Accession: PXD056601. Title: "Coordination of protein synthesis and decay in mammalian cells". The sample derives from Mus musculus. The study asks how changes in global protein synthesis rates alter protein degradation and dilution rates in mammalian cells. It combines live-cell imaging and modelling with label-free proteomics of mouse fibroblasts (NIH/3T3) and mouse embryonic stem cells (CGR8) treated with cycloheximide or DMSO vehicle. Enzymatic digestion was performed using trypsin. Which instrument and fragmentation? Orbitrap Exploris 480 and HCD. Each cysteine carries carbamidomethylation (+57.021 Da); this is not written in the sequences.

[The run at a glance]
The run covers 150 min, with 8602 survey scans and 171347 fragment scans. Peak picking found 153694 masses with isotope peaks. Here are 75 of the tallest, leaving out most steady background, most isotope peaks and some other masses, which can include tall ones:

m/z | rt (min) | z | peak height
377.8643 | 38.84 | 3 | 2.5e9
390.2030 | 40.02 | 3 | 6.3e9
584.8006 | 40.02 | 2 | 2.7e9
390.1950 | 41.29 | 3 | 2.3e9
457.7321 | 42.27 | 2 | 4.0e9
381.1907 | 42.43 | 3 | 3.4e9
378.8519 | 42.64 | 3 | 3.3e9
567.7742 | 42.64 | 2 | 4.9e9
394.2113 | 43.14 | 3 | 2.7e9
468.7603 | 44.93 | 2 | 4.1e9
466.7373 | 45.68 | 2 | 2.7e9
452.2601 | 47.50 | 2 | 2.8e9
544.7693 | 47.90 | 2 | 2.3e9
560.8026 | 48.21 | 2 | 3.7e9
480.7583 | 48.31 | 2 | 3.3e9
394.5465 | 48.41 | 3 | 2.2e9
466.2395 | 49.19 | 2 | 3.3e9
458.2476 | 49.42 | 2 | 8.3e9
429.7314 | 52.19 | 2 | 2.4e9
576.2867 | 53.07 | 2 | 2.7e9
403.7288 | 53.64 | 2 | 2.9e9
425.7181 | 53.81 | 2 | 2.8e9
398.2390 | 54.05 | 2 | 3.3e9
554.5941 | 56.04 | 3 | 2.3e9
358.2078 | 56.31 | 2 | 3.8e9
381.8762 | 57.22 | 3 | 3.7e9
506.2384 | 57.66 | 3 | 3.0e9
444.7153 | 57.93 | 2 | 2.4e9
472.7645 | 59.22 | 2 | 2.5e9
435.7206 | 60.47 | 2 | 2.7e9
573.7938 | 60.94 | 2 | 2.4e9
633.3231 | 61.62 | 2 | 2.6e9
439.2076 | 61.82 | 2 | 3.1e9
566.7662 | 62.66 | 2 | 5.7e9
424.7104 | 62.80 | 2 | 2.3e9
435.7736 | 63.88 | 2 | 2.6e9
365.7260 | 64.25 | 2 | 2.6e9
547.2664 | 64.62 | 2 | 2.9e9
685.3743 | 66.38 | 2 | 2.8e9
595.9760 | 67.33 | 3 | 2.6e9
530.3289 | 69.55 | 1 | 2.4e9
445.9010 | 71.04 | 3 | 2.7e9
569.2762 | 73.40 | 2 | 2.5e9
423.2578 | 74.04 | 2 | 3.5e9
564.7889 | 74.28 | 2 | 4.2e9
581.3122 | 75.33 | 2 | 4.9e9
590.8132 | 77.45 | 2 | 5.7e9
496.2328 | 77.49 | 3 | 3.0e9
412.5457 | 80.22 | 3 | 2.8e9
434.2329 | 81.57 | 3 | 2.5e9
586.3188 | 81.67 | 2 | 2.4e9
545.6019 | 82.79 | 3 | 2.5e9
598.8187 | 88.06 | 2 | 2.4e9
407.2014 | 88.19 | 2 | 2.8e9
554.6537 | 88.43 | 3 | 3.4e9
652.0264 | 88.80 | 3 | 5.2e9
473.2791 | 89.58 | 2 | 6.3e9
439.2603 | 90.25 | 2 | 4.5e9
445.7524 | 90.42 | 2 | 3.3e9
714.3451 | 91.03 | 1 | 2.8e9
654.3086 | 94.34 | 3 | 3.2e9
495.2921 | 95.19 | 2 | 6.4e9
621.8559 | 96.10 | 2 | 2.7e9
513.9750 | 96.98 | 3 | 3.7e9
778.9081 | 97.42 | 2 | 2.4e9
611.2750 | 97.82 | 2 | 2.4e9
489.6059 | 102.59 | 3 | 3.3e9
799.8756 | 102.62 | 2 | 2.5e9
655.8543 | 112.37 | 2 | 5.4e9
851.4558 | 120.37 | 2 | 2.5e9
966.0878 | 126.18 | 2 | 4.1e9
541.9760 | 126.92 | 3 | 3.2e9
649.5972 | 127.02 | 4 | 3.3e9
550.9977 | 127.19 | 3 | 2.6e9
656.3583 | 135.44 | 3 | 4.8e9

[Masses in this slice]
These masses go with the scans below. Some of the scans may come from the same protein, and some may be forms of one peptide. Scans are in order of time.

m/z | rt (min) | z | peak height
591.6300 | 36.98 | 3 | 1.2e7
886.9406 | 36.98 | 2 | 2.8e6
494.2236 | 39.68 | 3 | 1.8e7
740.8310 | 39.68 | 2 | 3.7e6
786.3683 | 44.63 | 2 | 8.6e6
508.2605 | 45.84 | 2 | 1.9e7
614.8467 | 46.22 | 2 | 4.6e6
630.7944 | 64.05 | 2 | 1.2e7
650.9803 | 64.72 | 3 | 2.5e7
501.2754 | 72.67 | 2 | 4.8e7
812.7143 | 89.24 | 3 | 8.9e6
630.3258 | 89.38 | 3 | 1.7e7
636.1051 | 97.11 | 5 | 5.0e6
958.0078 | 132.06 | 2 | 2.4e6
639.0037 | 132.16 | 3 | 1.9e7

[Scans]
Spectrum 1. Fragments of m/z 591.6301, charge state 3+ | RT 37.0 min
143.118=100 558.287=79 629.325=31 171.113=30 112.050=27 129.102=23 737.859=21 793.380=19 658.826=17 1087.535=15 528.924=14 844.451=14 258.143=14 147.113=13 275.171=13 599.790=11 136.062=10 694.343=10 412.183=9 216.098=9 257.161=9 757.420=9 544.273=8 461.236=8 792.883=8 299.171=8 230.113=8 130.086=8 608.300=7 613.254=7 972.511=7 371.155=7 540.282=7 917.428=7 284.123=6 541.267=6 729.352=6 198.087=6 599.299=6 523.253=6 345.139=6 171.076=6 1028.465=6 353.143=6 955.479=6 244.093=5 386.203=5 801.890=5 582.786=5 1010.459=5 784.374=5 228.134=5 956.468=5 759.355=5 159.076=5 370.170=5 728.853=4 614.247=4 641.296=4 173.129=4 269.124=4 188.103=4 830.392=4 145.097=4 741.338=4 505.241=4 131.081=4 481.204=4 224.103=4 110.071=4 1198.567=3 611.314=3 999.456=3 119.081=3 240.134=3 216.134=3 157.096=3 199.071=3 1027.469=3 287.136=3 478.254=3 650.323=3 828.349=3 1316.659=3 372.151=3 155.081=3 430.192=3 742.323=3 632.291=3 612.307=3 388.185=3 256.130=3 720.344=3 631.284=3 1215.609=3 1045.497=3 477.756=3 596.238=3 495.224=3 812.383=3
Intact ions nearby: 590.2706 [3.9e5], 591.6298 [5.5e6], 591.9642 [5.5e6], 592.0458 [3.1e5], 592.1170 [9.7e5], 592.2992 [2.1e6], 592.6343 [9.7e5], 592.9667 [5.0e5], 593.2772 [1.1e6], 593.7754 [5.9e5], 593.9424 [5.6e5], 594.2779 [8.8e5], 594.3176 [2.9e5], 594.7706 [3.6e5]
Leading candidate: AVQSATQDQSKAPGEQK [0.99]
Protein: a variant or close relative of RNA-binding protein 28 (Rbm28, Q8CGC6)
Assigned peaks: 147.113 (y(1)), 275.171 (y(2)), 461.236 (y(4)), 629.325 (y(6)), 757.420 (y(7)), 844.451 (y(8)), 972.511 (y(9)), 1087.535 (y(10)), 544.273 (y(10)++), 658.826 (y(12)++), 694.343 (y(13)++), 737.859 (y(14)++), 801.890 (y(15)++), 171.113 (b(2)), 299.171 (b(3)), 386.203 (b(4)), 558.287 (b(6)), 608.300 (b(12)++), 129.102 (y(1)-H2O), 130.086 (y(1)-NH3), 257.161 (y(2)-H2O), 258.143 (y(2)-NH3), 611.314 (y(6)-H2O), 955.479 (y(9)-NH3), 477.756 (y(9)-H2O++), 728.853 (y(14)-H2O++), 729.352 (y(14)-NH3++), 792.883 (y(15)-H2O++), 793.380 (y(15)-NH3++), 540.282 (b(6)-H2O), 541.267 (b(6)-NH3), 1198.567 (b(12)-NH3), 599.299 (b(12)-H2O++), 599.790 (b(12)-NH3++), 143.118 (a(2)), 131.081 (int(SA-CO)), 155.081 (int(PG)), 159.076 (int(SA)), 188.103 (int(QS-CO)), 198.087 (int(QS-H2O)), 216.098 (int(QS)), 216.134 (int(SK)), 228.134 (int(VQ)), 230.113 (int(TQ)), 244.093 (int(QD)), 269.124 (int(QSA-H2O)), 284.123 (int(PGE)), 287.136 (int(QSA)), 345.139 (int(TQD)), 372.151 (int(QDQ)), 388.185 (int(QSAT)), 412.183 (int(PGEQ)), 478.254 (y(9)-H2O++ 13C)

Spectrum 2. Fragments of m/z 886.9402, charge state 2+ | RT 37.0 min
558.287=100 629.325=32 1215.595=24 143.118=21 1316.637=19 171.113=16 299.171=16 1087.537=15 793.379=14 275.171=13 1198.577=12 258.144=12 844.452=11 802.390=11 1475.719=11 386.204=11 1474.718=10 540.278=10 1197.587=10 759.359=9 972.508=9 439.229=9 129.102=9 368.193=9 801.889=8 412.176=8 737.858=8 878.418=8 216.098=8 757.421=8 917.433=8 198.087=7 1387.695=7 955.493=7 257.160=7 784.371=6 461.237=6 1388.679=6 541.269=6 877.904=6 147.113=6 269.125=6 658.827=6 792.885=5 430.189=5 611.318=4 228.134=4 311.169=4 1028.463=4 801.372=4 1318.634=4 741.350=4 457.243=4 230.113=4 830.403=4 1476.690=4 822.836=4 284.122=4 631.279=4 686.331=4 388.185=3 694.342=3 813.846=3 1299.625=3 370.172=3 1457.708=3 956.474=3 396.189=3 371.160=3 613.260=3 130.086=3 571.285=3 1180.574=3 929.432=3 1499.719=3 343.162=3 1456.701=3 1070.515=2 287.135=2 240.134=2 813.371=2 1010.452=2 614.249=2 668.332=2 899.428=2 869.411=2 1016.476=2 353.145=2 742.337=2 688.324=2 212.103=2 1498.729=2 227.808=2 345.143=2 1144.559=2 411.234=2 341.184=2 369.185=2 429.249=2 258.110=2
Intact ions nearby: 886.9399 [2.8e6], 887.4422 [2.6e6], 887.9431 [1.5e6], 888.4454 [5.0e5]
The same neutral mass as scan 1, in a different charge state and at about the same time. The peaks in common include scan 1's y(7), y(8), y(9), y(10), y(12)++, y(13)++, y(14)++ and y(15)++.
Leading candidate: AVQSATQDQSKAPGEQK [0.99]
Protein: a variant or close relative of RNA-binding protein 28 (Rbm28, Q8CGC6)
Assigned peaks: 147.113 (y(1)), 275.171 (y(2)), 461.237 (y(4)), 629.325 (y(6)), 757.421 (y(7)), 844.452 (y(8)), 972.508 (y(9)), 1087.537 (y(10)), 1316.637 (y(12)), 658.827 (y(12)++), 1387.695 (y(13)), 694.342 (y(13)++), 1474.718 (y(14)), 737.858 (y(14)++), 801.889 (y(15)++), 171.113 (b(2)), 299.171 (b(3)), 386.204 (b(4)), 457.243 (b(5)), 558.287 (b(6)), 801.372 (b(8)), 929.432 (b(9)), 1016.476 (b(10)), 1144.559 (b(11)), 1215.595 (b(12)), 1498.729 (b(15)), 129.102 (y(1)-H2O), 130.086 (y(1)-NH3), 257.160 (y(2)-H2O), 258.144 (y(2)-NH3), 611.318 (y(6)-H2O), 955.493 (y(9)-NH3), 1070.515 (y(10)-NH3), 1299.625 (y(12)-NH3), 1456.701 (y(14)-H2O), 792.885 (y(15)-H2O++), 793.379 (y(15)-NH3++), 368.193 (b(4)-H2O), 439.229 (b(5)-H2O), 540.278 (b(6)-H2O), 541.269 (b(6)-NH3), 668.332 (b(7)-H2O), 1197.587 (b(12)-H2O), 1198.577 (b(12)-NH3), 741.350 (b(15)-NH3++), 143.118 (a(2)), 429.249 (a(5)), 878.418 (precursor-NH3++), 198.087 (int(QS-H2O)), 212.103 (int(TQ-H2O)), 216.098 (int(QS)), 228.134 (int(VQ)), 230.113 (int(TQ)), 258.110 (int(EQ)), 269.125 (int(QSA-H2O)), 284.122 (int(PGE)), 287.135 (int(QSA)), 345.143 (int(TQD)), 388.185 (int(QSAT)), 802.390 (y(15)++ 13C), 1457.708 (y(14)-H2O 13C), 1475.719 (y(14) 13C)

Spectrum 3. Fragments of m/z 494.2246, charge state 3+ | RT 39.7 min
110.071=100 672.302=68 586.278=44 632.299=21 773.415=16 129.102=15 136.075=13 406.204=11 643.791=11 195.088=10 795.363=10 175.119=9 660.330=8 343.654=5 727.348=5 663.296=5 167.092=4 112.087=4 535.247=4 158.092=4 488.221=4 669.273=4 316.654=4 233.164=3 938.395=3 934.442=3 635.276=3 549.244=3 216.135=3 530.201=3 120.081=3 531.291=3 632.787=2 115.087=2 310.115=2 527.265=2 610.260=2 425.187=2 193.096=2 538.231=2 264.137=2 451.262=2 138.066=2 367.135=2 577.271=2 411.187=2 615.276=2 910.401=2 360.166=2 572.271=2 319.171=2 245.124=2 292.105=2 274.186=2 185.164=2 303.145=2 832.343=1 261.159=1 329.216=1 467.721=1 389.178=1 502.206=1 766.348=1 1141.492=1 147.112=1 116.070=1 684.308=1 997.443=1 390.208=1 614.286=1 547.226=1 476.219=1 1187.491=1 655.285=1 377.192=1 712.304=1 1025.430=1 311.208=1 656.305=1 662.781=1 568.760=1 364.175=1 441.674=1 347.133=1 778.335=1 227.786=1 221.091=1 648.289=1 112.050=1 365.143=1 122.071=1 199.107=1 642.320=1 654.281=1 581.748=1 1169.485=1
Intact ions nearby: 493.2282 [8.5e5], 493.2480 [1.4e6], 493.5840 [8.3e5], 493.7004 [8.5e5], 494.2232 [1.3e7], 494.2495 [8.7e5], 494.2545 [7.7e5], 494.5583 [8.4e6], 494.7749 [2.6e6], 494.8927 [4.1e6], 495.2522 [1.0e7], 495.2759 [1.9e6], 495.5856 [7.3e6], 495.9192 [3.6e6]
Leading candidate: HGDGYRYPESGSR [0.99]
Protein: ATP-dependent RNA helicase DDX42 (Ddx42, Q810A7)
Assigned peaks: 175.119 (y(1)), 319.171 (y(3)), 406.204 (y(4)), 535.247 (y(5)), 632.299 (y(6)), 316.654 (y(6)++), 795.363 (y(7)), 586.278 (y(10)++), 643.791 (y(11)++), 672.302 (y(12)++), 195.088 (b(2)), 310.115 (b(3)), 367.135 (b(4)), 530.201 (b(5)), 343.654 (b(6)++), 425.187 (b(7)++), 538.231 (b(9)++), 581.748 (b(10)++), 610.260 (b(11)++), 158.092 (y(1)-NH3), 245.124 (y(2)-NH3), 389.178 (y(4)-NH3), 614.286 (y(6)-H2O), 615.276 (y(6)-NH3), 778.335 (y(7)-NH3), 934.442 (y(8)-NH3), 467.721 (y(8)-NH3++), 577.271 (y(10)-H2O++), 635.276 (y(11)-NH3++), 663.296 (y(12)-H2O++), 292.105 (b(3)-H2O), 669.273 (b(6)-NH3), 832.343 (b(7)-NH3), 167.092 (a(2)), 502.206 (a(5)), 488.221 (precursor-H2O+++), 193.096 (int(GY-CO)), 221.091 (int(GY)), 377.192 (int(GYR)), 110.071 (immonium H), 112.087 (immonium R-NH3), 136.075 (immonium Y)

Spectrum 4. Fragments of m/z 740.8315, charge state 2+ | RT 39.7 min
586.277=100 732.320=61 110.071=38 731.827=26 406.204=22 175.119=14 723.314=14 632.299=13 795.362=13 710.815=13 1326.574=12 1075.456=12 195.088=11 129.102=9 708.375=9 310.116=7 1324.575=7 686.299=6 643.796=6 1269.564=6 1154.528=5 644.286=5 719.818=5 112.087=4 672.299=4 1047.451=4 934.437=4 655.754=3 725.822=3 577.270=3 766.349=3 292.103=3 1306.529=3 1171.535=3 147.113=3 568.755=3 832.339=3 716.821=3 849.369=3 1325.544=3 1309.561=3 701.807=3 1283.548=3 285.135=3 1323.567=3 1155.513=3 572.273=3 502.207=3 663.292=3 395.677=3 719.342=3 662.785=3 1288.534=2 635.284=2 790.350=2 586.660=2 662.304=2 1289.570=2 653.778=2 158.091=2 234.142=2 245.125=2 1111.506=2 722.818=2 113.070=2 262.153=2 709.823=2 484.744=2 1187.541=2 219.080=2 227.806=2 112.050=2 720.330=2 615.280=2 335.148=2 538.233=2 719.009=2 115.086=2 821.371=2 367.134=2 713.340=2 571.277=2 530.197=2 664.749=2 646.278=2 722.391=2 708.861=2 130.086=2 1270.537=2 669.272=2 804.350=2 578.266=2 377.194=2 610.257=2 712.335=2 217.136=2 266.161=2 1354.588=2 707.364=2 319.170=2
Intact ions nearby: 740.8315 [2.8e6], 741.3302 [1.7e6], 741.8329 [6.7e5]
Same neutral mass as scan 3, in a different charge state and at about the same time. The peaks in common include that scan's y(1), y(3), y(4), y(6), y(7), y(10)++, y(11)++ and y(12)++.
Leading candidate: HGDGYRYPESGSR [0.99]
Protein: ATP-dependent RNA helicase DDX42 (Ddx42, Q810A7)
Assigned peaks: 175.119 (y(1)), 262.153 (y(2)), 319.170 (y(3)), 406.204 (y(4)), 632.299 (y(6)), 795.362 (y(7)), 1171.535 (y(10)), 586.277 (y(10)++), 643.796 (y(11)++), 672.299 (y(12)++), 195.088 (b(2)), 310.116 (b(3)), 367.134 (b(4)), 530.197 (b(5)), 686.299 (b(6)), 849.369 (b(7)), 1075.456 (b(9)), 538.233 (b(9)++), 610.257 (b(11)++), 1306.529 (b(12)), 653.778 (b(12)++), 158.091 (y(1)-NH3), 245.125 (y(2)-NH3), 615.280 (y(6)-NH3), 934.437 (y(8)-NH3), 1154.528 (y(10)-NH3), 577.270 (y(10)-H2O++), 1269.564 (y(11)-NH3), 635.284 (y(11)-NH3++), 1326.574 (y(12)-NH3), 663.292 (y(12)-H2O++), 292.103 (b(3)-H2O), 669.272 (b(6)-NH3), 832.339 (b(7)-NH3), 1288.534 (b(12)-H2O), 502.207 (a(5)), 821.371 (a(7)), 731.827 (precursor-H2O++), 732.320 (precursor-NH3++), 377.194 (int(GYR)), 110.071 (immonium H), 112.087 (immonium R-NH3)

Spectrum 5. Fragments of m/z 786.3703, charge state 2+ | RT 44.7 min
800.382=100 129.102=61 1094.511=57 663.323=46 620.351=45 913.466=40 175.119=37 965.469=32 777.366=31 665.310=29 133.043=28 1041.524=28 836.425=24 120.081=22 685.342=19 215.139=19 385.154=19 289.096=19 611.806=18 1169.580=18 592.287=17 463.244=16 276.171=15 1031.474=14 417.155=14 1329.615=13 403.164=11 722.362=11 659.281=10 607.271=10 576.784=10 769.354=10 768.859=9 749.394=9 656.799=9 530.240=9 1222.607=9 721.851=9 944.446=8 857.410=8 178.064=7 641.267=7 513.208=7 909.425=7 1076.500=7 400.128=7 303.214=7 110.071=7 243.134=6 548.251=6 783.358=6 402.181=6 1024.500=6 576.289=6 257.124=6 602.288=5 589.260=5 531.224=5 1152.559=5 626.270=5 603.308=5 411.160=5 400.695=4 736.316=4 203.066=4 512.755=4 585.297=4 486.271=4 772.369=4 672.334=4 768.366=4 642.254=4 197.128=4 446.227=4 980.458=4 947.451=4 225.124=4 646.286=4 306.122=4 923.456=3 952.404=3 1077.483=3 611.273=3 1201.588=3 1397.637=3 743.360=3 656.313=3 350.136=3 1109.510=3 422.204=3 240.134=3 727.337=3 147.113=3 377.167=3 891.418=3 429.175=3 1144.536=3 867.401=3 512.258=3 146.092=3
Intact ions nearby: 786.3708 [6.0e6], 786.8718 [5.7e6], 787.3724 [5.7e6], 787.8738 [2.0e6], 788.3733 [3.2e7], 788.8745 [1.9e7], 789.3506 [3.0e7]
Leading candidate: ELCQQIHAECKR [0.99]
Protein: ATP-dependent RNA helicase DDX42 (Ddx42, Q810A7)
Assigned peaks: 175.119 (y(1)), 303.214 (y(2)), 463.244 (y(3)), 592.287 (y(4)), 663.323 (y(5)), 800.382 (y(6)), 400.695 (y(6)++), 913.466 (y(7)), 1041.524 (y(8)), 1169.580 (y(9)), 585.297 (y(9)++), 1329.615 (y(10)), 665.310 (y(10)++), 721.851 (y(11)++), 243.134 (b(2)), 403.164 (b(3)), 531.224 (b(4)), 659.281 (b(5)), 772.369 (b(6)), 909.425 (b(7)), 980.458 (b(8)), 1109.510 (b(9)), 1397.637 (b(11)), 783.358 (y(6)-NH3), 1024.500 (y(8)-NH3), 512.258 (y(8)-H2O++), 512.755 (y(8)-NH3++), 1152.559 (y(9)-NH3), 576.289 (y(9)-H2O++), 576.784 (y(9)-NH3++), 656.799 (y(10)-NH3++), 225.124 (b(2)-H2O), 385.154 (b(3)-H2O), 513.208 (b(4)-H2O), 641.267 (b(5)-H2O), 642.254 (b(5)-NH3), 891.418 (b(7)-H2O), 626.270 (b(10)-H2O++), 215.139 (a(2)), 777.366 (precursor-H2O++), 257.124 (int(QQ)), 289.096 (int(CQ)), 402.181 (int(LCQ)), 417.155 (int(CQQ)), 530.240 (int(LCQQ)), 110.071 (immonium H), 133.043 (immonium C(cam))

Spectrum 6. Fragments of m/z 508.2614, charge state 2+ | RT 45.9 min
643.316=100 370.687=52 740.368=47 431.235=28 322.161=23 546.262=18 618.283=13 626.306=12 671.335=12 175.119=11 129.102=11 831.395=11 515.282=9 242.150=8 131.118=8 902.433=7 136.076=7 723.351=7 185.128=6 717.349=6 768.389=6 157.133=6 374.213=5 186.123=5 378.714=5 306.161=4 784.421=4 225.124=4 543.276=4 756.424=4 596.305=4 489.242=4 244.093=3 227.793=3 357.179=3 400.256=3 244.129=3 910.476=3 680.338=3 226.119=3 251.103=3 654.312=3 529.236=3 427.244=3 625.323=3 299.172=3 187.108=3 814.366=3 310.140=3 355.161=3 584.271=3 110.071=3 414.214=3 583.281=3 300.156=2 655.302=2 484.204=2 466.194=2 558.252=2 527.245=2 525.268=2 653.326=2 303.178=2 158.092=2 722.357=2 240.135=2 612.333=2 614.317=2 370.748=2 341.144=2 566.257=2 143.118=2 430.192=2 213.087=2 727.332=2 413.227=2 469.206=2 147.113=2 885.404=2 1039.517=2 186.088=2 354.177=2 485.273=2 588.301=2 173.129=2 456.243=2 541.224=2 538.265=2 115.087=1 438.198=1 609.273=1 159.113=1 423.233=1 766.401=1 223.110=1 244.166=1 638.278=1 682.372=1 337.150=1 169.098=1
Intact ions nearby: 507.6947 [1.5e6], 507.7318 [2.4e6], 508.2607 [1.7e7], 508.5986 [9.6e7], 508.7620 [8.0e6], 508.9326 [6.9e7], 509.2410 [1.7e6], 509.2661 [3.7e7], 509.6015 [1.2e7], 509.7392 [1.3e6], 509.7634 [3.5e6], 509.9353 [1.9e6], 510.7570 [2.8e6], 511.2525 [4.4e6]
Leading candidate: LANVEDQAR [0.90]
Protein: Activator of basal transcription 1 (Abt1, Q9QYL7)
Assigned peaks: 175.119 (y(1)), 374.213 (y(3)), 489.242 (y(4)), 618.283 (y(5)), 717.349 (y(6)), 831.395 (y(7)), 902.433 (y(8)), 185.128 (b(2)), 299.172 (b(3)), 158.092 (y(1)-NH3), 814.366 (y(7)-NH3), 885.404 (y(8)-NH3), 157.133 (a(2))

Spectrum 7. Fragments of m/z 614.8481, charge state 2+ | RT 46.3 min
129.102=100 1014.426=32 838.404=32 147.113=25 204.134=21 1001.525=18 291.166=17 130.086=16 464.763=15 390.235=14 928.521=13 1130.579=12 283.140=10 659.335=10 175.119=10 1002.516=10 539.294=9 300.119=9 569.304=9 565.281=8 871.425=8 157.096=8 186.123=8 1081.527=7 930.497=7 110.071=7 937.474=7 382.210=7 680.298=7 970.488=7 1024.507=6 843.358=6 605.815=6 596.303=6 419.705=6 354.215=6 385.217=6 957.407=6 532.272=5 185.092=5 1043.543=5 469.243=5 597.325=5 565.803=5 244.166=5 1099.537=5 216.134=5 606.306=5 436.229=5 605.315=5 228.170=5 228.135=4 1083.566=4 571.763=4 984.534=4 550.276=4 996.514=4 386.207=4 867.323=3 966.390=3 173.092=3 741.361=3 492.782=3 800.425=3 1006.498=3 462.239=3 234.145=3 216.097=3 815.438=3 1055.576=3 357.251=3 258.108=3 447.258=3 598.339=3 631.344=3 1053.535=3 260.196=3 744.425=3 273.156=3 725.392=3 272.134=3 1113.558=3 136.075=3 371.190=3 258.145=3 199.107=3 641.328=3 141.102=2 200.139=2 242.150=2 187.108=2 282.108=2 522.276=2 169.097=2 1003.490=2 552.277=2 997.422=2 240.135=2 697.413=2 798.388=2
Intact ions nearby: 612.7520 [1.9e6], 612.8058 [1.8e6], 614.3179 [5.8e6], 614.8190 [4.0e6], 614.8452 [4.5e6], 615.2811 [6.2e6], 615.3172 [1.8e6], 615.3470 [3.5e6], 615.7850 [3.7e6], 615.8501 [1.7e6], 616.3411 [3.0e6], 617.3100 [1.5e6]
Leading candidate: VKAGELVEQQK [0.90]
Protein: Activator of basal transcription 1 (Abt1, Q9QYL7)
Assigned peaks: 147.113 (y(1)), 532.272 (y(4)), 631.344 (y(5)), 744.425 (y(6)), 930.497 (y(8)), 1001.525 (y(9)), 228.170 (b(2)), 129.102 (y(1)-H2O), 130.086 (y(1)-NH3), 258.145 (y(2)-NH3), 385.217 (y(3)-H2O), 386.207 (y(3)-NH3), 291.166 (b(6)-NH3++)
Another precursor seems to contribute: SKGNYDEGFGR, charge 2, m/z 615.28; its peaks: 175.119 (y(1)), 216.134 (b(2)), 273.156 (b(3)), 436.229 (y(4)), 680.298 (y(6)), 843.358 (y(7)), 957.407 (y(8)), 1014.426 (y(9))

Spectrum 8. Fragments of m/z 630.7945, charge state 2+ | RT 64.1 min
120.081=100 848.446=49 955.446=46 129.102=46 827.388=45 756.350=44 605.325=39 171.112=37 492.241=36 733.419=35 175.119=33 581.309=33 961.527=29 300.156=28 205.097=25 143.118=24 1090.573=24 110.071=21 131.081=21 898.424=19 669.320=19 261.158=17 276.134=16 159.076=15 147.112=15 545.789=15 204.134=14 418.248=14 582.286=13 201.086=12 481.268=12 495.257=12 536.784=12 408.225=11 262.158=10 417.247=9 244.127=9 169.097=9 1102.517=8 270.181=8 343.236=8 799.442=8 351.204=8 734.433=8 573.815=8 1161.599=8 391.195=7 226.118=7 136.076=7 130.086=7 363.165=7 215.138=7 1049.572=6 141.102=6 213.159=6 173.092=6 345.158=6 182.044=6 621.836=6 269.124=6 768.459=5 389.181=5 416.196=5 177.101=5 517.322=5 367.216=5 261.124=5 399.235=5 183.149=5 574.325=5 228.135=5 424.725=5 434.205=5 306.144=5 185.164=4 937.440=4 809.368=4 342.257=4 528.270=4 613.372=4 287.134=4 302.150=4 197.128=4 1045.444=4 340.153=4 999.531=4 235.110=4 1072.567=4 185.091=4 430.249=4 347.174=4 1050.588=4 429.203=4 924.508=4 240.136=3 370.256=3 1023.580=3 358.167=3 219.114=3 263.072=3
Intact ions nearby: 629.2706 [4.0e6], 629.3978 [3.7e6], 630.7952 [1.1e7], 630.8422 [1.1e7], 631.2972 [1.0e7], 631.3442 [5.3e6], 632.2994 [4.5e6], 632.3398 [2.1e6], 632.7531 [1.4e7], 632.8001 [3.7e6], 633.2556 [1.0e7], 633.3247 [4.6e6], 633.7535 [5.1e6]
Leading candidate: SAFGAASSSSGFGK [0.99]
Protein: ATP-dependent RNA helicase DDX42 (Ddx42, Q810A7)
Assigned peaks: 147.112 (y(1)), 204.134 (y(2)), 351.204 (y(3)), 408.225 (y(4)), 495.257 (y(5)), 582.286 (y(6)), 669.320 (y(7)), 756.350 (y(8)), 827.388 (y(9)), 898.424 (y(10)), 955.446 (y(11)), 1102.517 (y(12)), 159.076 (b(2)), 306.144 (b(3)), 363.165 (b(4)), 434.205 (b(5)), 129.102 (y(1)-H2O), 130.086 (y(1)-NH3), 391.195 (y(4)-NH3), 809.368 (y(9)-H2O), 937.440 (y(11)-H2O), 345.158 (b(4)-H2O), 416.196 (b(5)-H2O), 131.081 (a(2)), 276.134 (int(AFG)), 287.134 (int(GAAS)), 347.174 (int(AFGA)), 120.081 (immonium F)

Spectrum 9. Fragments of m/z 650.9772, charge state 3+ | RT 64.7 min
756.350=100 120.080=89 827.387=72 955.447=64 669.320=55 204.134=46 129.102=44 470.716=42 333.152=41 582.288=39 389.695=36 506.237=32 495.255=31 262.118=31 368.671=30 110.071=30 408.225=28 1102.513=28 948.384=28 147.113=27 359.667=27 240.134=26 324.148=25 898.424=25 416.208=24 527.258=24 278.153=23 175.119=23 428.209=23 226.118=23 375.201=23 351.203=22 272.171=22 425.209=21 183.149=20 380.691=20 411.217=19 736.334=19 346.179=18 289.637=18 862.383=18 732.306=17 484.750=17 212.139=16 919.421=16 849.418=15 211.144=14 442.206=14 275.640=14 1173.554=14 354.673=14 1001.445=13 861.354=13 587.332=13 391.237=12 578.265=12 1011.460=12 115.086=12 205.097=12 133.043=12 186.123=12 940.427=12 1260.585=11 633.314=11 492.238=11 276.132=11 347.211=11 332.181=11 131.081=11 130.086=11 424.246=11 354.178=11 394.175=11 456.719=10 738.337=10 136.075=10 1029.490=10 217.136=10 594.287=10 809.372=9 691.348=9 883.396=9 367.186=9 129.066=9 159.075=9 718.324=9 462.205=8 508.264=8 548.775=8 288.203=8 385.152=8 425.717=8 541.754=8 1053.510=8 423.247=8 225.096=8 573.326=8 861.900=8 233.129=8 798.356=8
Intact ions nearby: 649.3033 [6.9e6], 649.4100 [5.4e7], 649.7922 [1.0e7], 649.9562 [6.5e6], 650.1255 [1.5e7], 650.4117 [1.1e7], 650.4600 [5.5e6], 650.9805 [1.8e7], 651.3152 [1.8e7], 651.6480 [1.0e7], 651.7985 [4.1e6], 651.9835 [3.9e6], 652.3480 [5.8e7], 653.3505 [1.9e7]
Against scan 8, the neutral mass is about 690.34 Da heavier. Shared peaks include that scan's y(5), y(6), y(7), y(8), y(9), y(10), y(11) and y(12). Moved by the same mass: scan 8's b(2) to 849.418 (b(8) here), b(4) to 1053.510 (b(10) here).
Leading candidate: LPQQSHSAFGAASSSSGFGK [0.90]
Protein: ATP-dependent RNA helicase DDX42 (Ddx42, Q810A7)
Assigned peaks: 147.113 (y(1)), 204.134 (y(2)), 351.203 (y(3)), 408.225 (y(4)), 495.255 (y(5)), 582.288 (y(6)), 669.320 (y(7)), 756.350 (y(8)), 827.387 (y(9)), 898.424 (y(10)), 955.447 (y(11)), 1102.513 (y(12)), 1173.554 (y(13)), 1260.585 (y(14)), 919.421 (y(19)++), 211.144 (b(2)), 691.348 (b(6)), 346.179 (b(6)++), 389.695 (b(7)++), 849.418 (b(8)), 1053.510 (b(10)), 527.258 (b(10)++), 129.102 (y(1)-H2O), 130.086 (y(1)-NH3), 186.123 (y(2)-H2O), 738.337 (y(8)-H2O), 809.372 (y(9)-H2O), 798.356 (y(17)-NH3++), 861.900 (y(18)-H2O++), 862.383 (y(18)-NH3++), 380.691 (b(7)-H2O++), 416.208 (b(8)-H2O++), 183.149 (a(2)), 129.066 (int(GA)), 131.081 (int(SA-CO)), 159.075 (int(SA)), 205.097 (int(FG)), 225.096 (int(SH)), 226.118 (int(PQ)), 262.118 (int(GFG)), 276.132 (int(AFG)), 354.178 (int(PQQ)), 578.265 (int(PQQSH)), 110.071 (immonium H), 120.080 (immonium F)

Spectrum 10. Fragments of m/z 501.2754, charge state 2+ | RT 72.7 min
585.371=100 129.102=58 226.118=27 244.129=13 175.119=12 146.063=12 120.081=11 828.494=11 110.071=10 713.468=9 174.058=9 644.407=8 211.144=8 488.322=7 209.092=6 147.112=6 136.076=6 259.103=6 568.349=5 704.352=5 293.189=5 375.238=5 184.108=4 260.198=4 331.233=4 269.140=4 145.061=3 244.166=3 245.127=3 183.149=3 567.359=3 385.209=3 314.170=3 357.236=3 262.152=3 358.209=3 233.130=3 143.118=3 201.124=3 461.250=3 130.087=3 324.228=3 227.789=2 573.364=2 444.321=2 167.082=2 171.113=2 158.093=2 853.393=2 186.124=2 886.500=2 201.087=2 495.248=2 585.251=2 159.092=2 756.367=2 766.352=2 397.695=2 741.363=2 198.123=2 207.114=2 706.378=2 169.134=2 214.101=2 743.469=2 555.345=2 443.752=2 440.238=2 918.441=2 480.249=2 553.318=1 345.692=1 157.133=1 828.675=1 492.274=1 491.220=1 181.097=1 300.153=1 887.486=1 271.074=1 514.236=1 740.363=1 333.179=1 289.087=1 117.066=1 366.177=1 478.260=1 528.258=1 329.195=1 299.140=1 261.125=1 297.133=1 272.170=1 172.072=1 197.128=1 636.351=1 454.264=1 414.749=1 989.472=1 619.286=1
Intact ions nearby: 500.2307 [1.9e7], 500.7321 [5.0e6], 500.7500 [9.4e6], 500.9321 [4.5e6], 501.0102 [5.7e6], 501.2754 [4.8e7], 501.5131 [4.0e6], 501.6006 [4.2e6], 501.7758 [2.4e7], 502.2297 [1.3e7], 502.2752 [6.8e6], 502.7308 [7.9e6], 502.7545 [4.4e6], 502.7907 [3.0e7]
Leading candidate: no reliable match
Some peaks fit a peptide that may have been co-isolated: SGNVAELALK, charge 2, m/z 501.29; its peaks: 145.061 (b(2)), 147.112 (y(1)), 259.103 (b(3)), 260.198 (y(2)), 331.233 (y(3)), 444.321 (y(4)), 573.364 (y(5)), 743.469 (y(7))

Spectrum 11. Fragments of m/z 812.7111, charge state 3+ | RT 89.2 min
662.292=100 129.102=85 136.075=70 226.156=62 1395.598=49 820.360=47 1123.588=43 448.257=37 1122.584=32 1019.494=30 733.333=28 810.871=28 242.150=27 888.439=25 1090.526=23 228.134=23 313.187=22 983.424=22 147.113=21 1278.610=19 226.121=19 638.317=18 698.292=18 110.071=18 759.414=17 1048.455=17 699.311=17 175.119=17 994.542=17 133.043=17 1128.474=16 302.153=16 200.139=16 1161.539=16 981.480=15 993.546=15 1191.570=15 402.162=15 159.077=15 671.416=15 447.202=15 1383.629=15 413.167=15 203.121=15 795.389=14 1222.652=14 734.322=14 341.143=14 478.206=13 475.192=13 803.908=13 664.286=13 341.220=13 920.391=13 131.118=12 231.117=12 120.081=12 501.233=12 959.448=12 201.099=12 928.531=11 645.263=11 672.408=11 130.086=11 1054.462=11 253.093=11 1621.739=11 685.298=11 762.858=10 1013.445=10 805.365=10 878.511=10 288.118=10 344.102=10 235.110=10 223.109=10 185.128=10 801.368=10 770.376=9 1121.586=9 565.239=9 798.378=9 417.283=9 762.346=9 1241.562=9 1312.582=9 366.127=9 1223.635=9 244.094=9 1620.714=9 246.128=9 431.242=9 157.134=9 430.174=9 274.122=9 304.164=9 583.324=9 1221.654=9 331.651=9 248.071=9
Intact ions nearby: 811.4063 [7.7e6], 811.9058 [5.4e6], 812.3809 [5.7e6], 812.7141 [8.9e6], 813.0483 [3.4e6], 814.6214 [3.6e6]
Leading candidate: GGSCLLN(+0.98)IPKPDEAYSAPSCGNK [0.95]
Protein: Disintegrin and metalloproteinase domain-containing protein 9 (Adam9, Q61072)
Assigned peaks: 147.113 (y(1)), 478.206 (y(4)), 565.239 (y(5)), 662.292 (y(6)), 331.651 (y(6)++), 733.333 (y(7)), 820.360 (y(8)), 983.424 (y(9)), 1054.462 (y(10)), 1395.598 (y(13)), 698.292 (y(13)++), 762.346 (y(14)++), 1620.714 (y(15)), 810.871 (y(15)++), 981.480 (y(18)++), 1161.539 (y(21)++), 475.192 (b(5)), 129.102 (y(1)-H2O), 130.086 (y(1)-NH3), 274.122 (y(5)-H2O++), 645.263 (y(6)-NH3), 344.102 (b(4)-H2O), 685.298 (b(7)-H2O), 798.378 (b(8)-H2O), 1121.586 (b(11)-NH3), 447.202 (a(5)), 413.167 (int(PDEA)), 638.317 (int(PKPDEA)), 133.043 (immonium C(cam)), 136.075 (immonium Y)

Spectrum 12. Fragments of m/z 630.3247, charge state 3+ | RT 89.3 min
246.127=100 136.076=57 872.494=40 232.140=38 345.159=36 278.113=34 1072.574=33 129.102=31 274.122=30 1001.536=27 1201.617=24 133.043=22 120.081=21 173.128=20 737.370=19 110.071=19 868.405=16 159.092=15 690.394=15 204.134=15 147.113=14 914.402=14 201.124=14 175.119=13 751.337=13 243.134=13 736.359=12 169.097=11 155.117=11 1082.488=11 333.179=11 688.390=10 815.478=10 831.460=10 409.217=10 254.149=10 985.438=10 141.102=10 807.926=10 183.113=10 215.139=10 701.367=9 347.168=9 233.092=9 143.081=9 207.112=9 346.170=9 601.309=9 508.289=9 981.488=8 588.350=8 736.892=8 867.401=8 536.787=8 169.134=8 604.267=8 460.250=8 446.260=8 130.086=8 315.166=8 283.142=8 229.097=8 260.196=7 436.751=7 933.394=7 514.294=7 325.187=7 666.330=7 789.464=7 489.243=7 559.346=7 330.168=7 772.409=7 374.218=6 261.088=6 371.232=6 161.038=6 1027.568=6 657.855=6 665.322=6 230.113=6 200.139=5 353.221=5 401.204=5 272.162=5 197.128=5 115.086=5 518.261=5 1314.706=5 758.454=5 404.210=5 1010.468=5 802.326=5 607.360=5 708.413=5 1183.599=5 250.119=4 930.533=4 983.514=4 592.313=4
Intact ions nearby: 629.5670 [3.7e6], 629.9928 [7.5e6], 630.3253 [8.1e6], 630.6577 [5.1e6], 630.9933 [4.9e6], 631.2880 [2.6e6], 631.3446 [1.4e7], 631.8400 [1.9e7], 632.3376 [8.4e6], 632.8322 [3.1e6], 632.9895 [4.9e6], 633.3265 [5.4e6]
Leading candidate: CLAAASLEAEGGGLKLDGR via the M+1 peak [0.99]
Protein: RNA-binding protein 28 (Rbm28, Q8CGC6)
Assigned peaks: 175.119 (y(1)), 232.140 (y(2)), 347.168 (y(3)), 460.250 (y(4)), 588.350 (y(5)), 758.454 (y(7)), 815.478 (y(8)), 872.494 (y(9)), 436.751 (y(9)++), 1001.536 (y(10)), 1072.574 (y(11)), 536.787 (y(11)++), 1201.617 (y(12)), 601.309 (y(12)++), 1314.706 (y(13)), 657.855 (y(13)++), 701.367 (y(14)++), 736.892 (y(15)++), 772.409 (y(16)++), 807.926 (y(17)++), 274.122 (b(2)), 345.159 (b(3)), 1183.599 (y(12)-H2O), 592.313 (y(12)-H2O++), 133.043 (a(1)), 246.127 (a(2)), 230.113 (int(AAS)), 254.149 (int(ASL-H2O)), 272.162 (int(ASL)), 330.168 (int(SLE)), 401.204 (int(ASLE))

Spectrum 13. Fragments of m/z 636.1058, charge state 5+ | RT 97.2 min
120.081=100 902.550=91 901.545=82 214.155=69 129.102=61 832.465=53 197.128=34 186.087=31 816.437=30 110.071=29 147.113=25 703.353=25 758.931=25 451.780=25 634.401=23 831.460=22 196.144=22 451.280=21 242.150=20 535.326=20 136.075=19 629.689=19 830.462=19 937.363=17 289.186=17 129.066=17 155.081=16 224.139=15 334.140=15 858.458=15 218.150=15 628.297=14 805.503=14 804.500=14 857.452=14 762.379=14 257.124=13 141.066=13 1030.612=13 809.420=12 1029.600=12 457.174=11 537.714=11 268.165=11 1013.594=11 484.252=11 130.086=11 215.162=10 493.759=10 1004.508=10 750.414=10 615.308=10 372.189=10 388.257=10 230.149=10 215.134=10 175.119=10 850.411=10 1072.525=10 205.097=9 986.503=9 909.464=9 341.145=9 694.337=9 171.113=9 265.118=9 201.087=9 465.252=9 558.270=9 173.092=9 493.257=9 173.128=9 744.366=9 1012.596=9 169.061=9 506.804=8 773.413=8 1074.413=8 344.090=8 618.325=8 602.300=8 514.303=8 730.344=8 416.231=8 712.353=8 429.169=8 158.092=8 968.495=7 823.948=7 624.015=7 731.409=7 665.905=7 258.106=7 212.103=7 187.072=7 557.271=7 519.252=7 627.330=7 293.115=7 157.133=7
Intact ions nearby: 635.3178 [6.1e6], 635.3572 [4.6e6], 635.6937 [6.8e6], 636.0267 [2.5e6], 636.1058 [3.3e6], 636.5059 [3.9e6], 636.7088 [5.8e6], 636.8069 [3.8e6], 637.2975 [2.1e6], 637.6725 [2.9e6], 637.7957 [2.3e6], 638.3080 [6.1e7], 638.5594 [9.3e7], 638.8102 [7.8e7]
Leading candidate: ANAEELASNLKQEGHNLGLLHGDMDQSER [0.90]
Protein: ATP-dependent RNA helicase DDX42 (Ddx42, Q810A7)
Assigned peaks: 175.119 (y(1)), 519.252 (y(4)), 937.363 (y(8)), 1074.413 (y(9)), 537.714 (y(9)++), 850.411 (y(23)+++), 186.087 (b(2)), 257.124 (b(3)), 628.297 (b(6)), 169.061 (b(2)-NH3), 986.503 (b(19)-H2O++), 158.092 (a(2)), 110.071 (immonium H)

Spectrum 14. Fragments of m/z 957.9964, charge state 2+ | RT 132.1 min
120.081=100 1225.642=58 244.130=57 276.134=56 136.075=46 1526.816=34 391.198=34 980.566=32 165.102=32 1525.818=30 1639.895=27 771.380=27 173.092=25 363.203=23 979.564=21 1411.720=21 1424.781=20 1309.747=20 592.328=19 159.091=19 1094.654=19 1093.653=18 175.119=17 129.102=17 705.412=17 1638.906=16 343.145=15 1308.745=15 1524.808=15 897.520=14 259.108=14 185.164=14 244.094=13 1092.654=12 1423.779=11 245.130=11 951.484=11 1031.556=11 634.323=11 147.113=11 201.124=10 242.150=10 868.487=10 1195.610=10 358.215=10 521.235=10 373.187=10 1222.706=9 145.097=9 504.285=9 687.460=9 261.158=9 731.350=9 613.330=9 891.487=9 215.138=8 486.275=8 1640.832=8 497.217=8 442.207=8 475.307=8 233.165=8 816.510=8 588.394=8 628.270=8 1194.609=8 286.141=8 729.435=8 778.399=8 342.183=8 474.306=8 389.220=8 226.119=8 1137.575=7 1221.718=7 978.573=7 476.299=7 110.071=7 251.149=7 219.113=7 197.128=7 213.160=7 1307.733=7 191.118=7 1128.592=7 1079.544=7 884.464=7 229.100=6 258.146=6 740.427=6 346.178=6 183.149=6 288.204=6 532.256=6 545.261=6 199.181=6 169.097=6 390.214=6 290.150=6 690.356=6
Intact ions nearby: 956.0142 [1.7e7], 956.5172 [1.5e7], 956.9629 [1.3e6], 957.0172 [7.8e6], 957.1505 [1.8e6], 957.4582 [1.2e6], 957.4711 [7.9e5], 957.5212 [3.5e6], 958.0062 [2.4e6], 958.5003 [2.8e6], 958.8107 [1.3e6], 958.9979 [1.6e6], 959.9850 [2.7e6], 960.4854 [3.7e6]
Leading candidate: TAAFIWPMLIHIMDQK [0.99]
Protein: ATP-dependent RNA helicase DDX42 (Ddx42, Q810A7)
Assigned peaks: 147.113 (y(1)), 521.235 (y(4)), 634.323 (y(5)), 771.380 (y(6)), 884.464 (y(7)), 1128.592 (y(9)), 1225.642 (y(10)), 613.330 (y(10)++), 1411.720 (y(11)), 1524.808 (y(12)), 173.092 (b(2)), 244.130 (b(3)), 391.198 (b(4)), 504.285 (b(5)), 690.356 (b(6)), 1525.818 (b(13)), 1640.832 (b(14)), 129.102 (y(1)-H2O), 258.146 (y(2)-NH3), 226.119 (b(3)-H2O), 373.187 (b(4)-H2O), 486.275 (b(5)-H2O), 145.097 (a(2)), 363.203 (a(4)), 290.150 (int(AAF)), 342.183 (int(PML)), 358.215 (int(MLI)), 497.217 (int(HIMD)), 592.328 (int(PMLIH)), 705.412 (int(PMLIHI)), 110.071 (immonium H), 120.081 (immonium F), 159.091 (immonium W), 1526.816 (b(13) 13C)

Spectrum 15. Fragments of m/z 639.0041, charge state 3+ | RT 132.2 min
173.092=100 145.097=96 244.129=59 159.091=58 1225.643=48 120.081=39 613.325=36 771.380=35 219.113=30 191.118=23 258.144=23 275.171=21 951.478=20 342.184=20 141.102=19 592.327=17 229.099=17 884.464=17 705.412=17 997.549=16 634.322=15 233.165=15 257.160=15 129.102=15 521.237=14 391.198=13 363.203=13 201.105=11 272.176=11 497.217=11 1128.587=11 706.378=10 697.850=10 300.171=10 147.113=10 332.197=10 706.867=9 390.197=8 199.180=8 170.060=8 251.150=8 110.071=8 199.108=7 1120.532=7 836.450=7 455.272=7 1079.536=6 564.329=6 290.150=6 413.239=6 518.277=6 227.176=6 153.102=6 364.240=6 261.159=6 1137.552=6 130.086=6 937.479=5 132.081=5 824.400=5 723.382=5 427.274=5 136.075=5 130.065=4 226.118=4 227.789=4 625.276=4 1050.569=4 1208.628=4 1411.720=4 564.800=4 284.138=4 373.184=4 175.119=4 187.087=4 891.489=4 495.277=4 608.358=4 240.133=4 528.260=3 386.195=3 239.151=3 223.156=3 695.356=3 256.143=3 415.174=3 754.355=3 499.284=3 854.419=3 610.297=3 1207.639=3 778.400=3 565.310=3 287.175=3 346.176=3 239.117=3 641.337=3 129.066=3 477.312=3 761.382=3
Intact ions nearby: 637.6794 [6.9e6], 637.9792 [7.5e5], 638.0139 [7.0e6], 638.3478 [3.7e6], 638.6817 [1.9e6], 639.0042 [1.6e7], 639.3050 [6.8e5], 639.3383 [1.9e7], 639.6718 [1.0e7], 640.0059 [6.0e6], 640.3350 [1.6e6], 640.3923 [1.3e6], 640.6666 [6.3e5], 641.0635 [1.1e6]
Same neutral mass as scan 14, in a different charge state and at about the same time. The peaks in common include that scan's y(4), y(5), y(6), y(7), y(9), y(10), y(10)++ and y(11).
Leading candidate: TAAFIWPMLIHIMDQK [0.99]
Protein: ATP-dependent RNA helicase DDX42 (Ddx42, Q810A7)
Assigned peaks: 147.113 (y(1)), 275.171 (y(2)), 390.197 (y(3)), 521.237 (y(4)), 634.322 (y(5)), 771.380 (y(6)), 386.195 (y(6)++), 884.464 (y(7)), 997.549 (y(8)), 1128.587 (y(9)), 564.800 (y(9)++), 1225.643 (y(10)), 613.325 (y(10)++), 1411.720 (y(11)), 173.092 (b(2)), 244.129 (b(3)), 391.198 (b(4)), 641.337 (b(11)++), 129.102 (y(1)-H2O), 130.086 (y(1)-NH3), 257.160 (y(2)-H2O), 258.144 (y(2)-NH3), 187.087 (y(3)-NH3++), 754.355 (y(6)-NH3), 1207.639 (y(10)-H2O), 697.850 (y(11)-NH3++), 226.118 (b(3)-H2O), 373.184 (b(4)-H2O), 145.097 (a(2)), 363.203 (a(4)), 191.118 (int(AF-CO)), 199.180 (int(LI-CO)), 201.105 (int(PM-CO)), 219.113 (int(AF)), 223.156 (int(IH-CO)), 227.176 (int(LI)), 229.099 (int(PM)), 233.165 (int(FI-CO)), 251.150 (int(IH)), 256.143 (int(WP-CO)), 261.159 (int(FI)), 272.176 (int(IW-CO)), 284.138 (int(WP)), 290.150 (int(AAF)), 300.171 (int(IW)), 332.197 (int(AFI)), 342.184 (int(PML)), 495.277 (int(MLIH)), 497.217 (int(HIMD)), 518.277 (int(AFIW)), 528.260 (int(IWPM)), 592.327 (int(PMLIH)), 705.412 (int(PMLIHI)), 110.071 (immonium H), 120.081 (immonium F), 159.091 (immonium W)

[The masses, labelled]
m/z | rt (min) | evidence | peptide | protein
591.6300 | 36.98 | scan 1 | AVQSATQDQSKAPGEQK | a variant or close relative of Rbm28
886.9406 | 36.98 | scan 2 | AVQSATQDQSKAPGEQK | a variant or close relative of Rbm28
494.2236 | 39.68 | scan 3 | HGDGYRYPESGSR | Ddx42
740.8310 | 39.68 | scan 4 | HGDGYRYPESGSR | Ddx42
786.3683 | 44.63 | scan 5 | ELCQQIHAECKR | Ddx42
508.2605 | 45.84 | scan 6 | LANVEDQAR | Abt1
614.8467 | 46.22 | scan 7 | VKAGELVEQQK | Abt1
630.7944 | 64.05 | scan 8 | SAFGAASSSSGFGK | Ddx42
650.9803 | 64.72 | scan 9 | LPQQSHSAFGAASSSSGFGK | Ddx42
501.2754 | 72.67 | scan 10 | unlabelled | -
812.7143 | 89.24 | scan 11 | GGSCLLN(+0.98)IPKPDEAYSAPSCGNK | Adam9
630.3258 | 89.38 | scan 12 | CLAAASLEAEGGGLKLDGR via the M+1 peak | Rbm28
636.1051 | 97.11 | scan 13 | ANAEELASNLKQEGHNLGLLHGDMDQSER | Ddx42
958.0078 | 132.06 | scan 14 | TAAFIWPMLIHIMDQK | Ddx42
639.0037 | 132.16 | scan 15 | TAAFIWPMLIHIMDQK | Ddx42

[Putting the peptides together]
- Scans 1, 2 and 12: 2 peptides of RNA-binding protein 28 (Rbm28, Q8CGC6) or of its close relatives.
- Scans 3, 4, 5, 8, 9, 13, 14 and 15: 6 peptides of ATP-dependent RNA helicase DDX42 (Ddx42, Q810A7). These scans cover residues 31-50, 304-319, 337-348, 509-537 and 835-847 of its 929 residues.
- Scans 6 and 7: 2 peptides of Activator of basal transcription 1 (Abt1, Q9QYL7). These scans cover residues 2-12 and 239-247 of its 269 residues.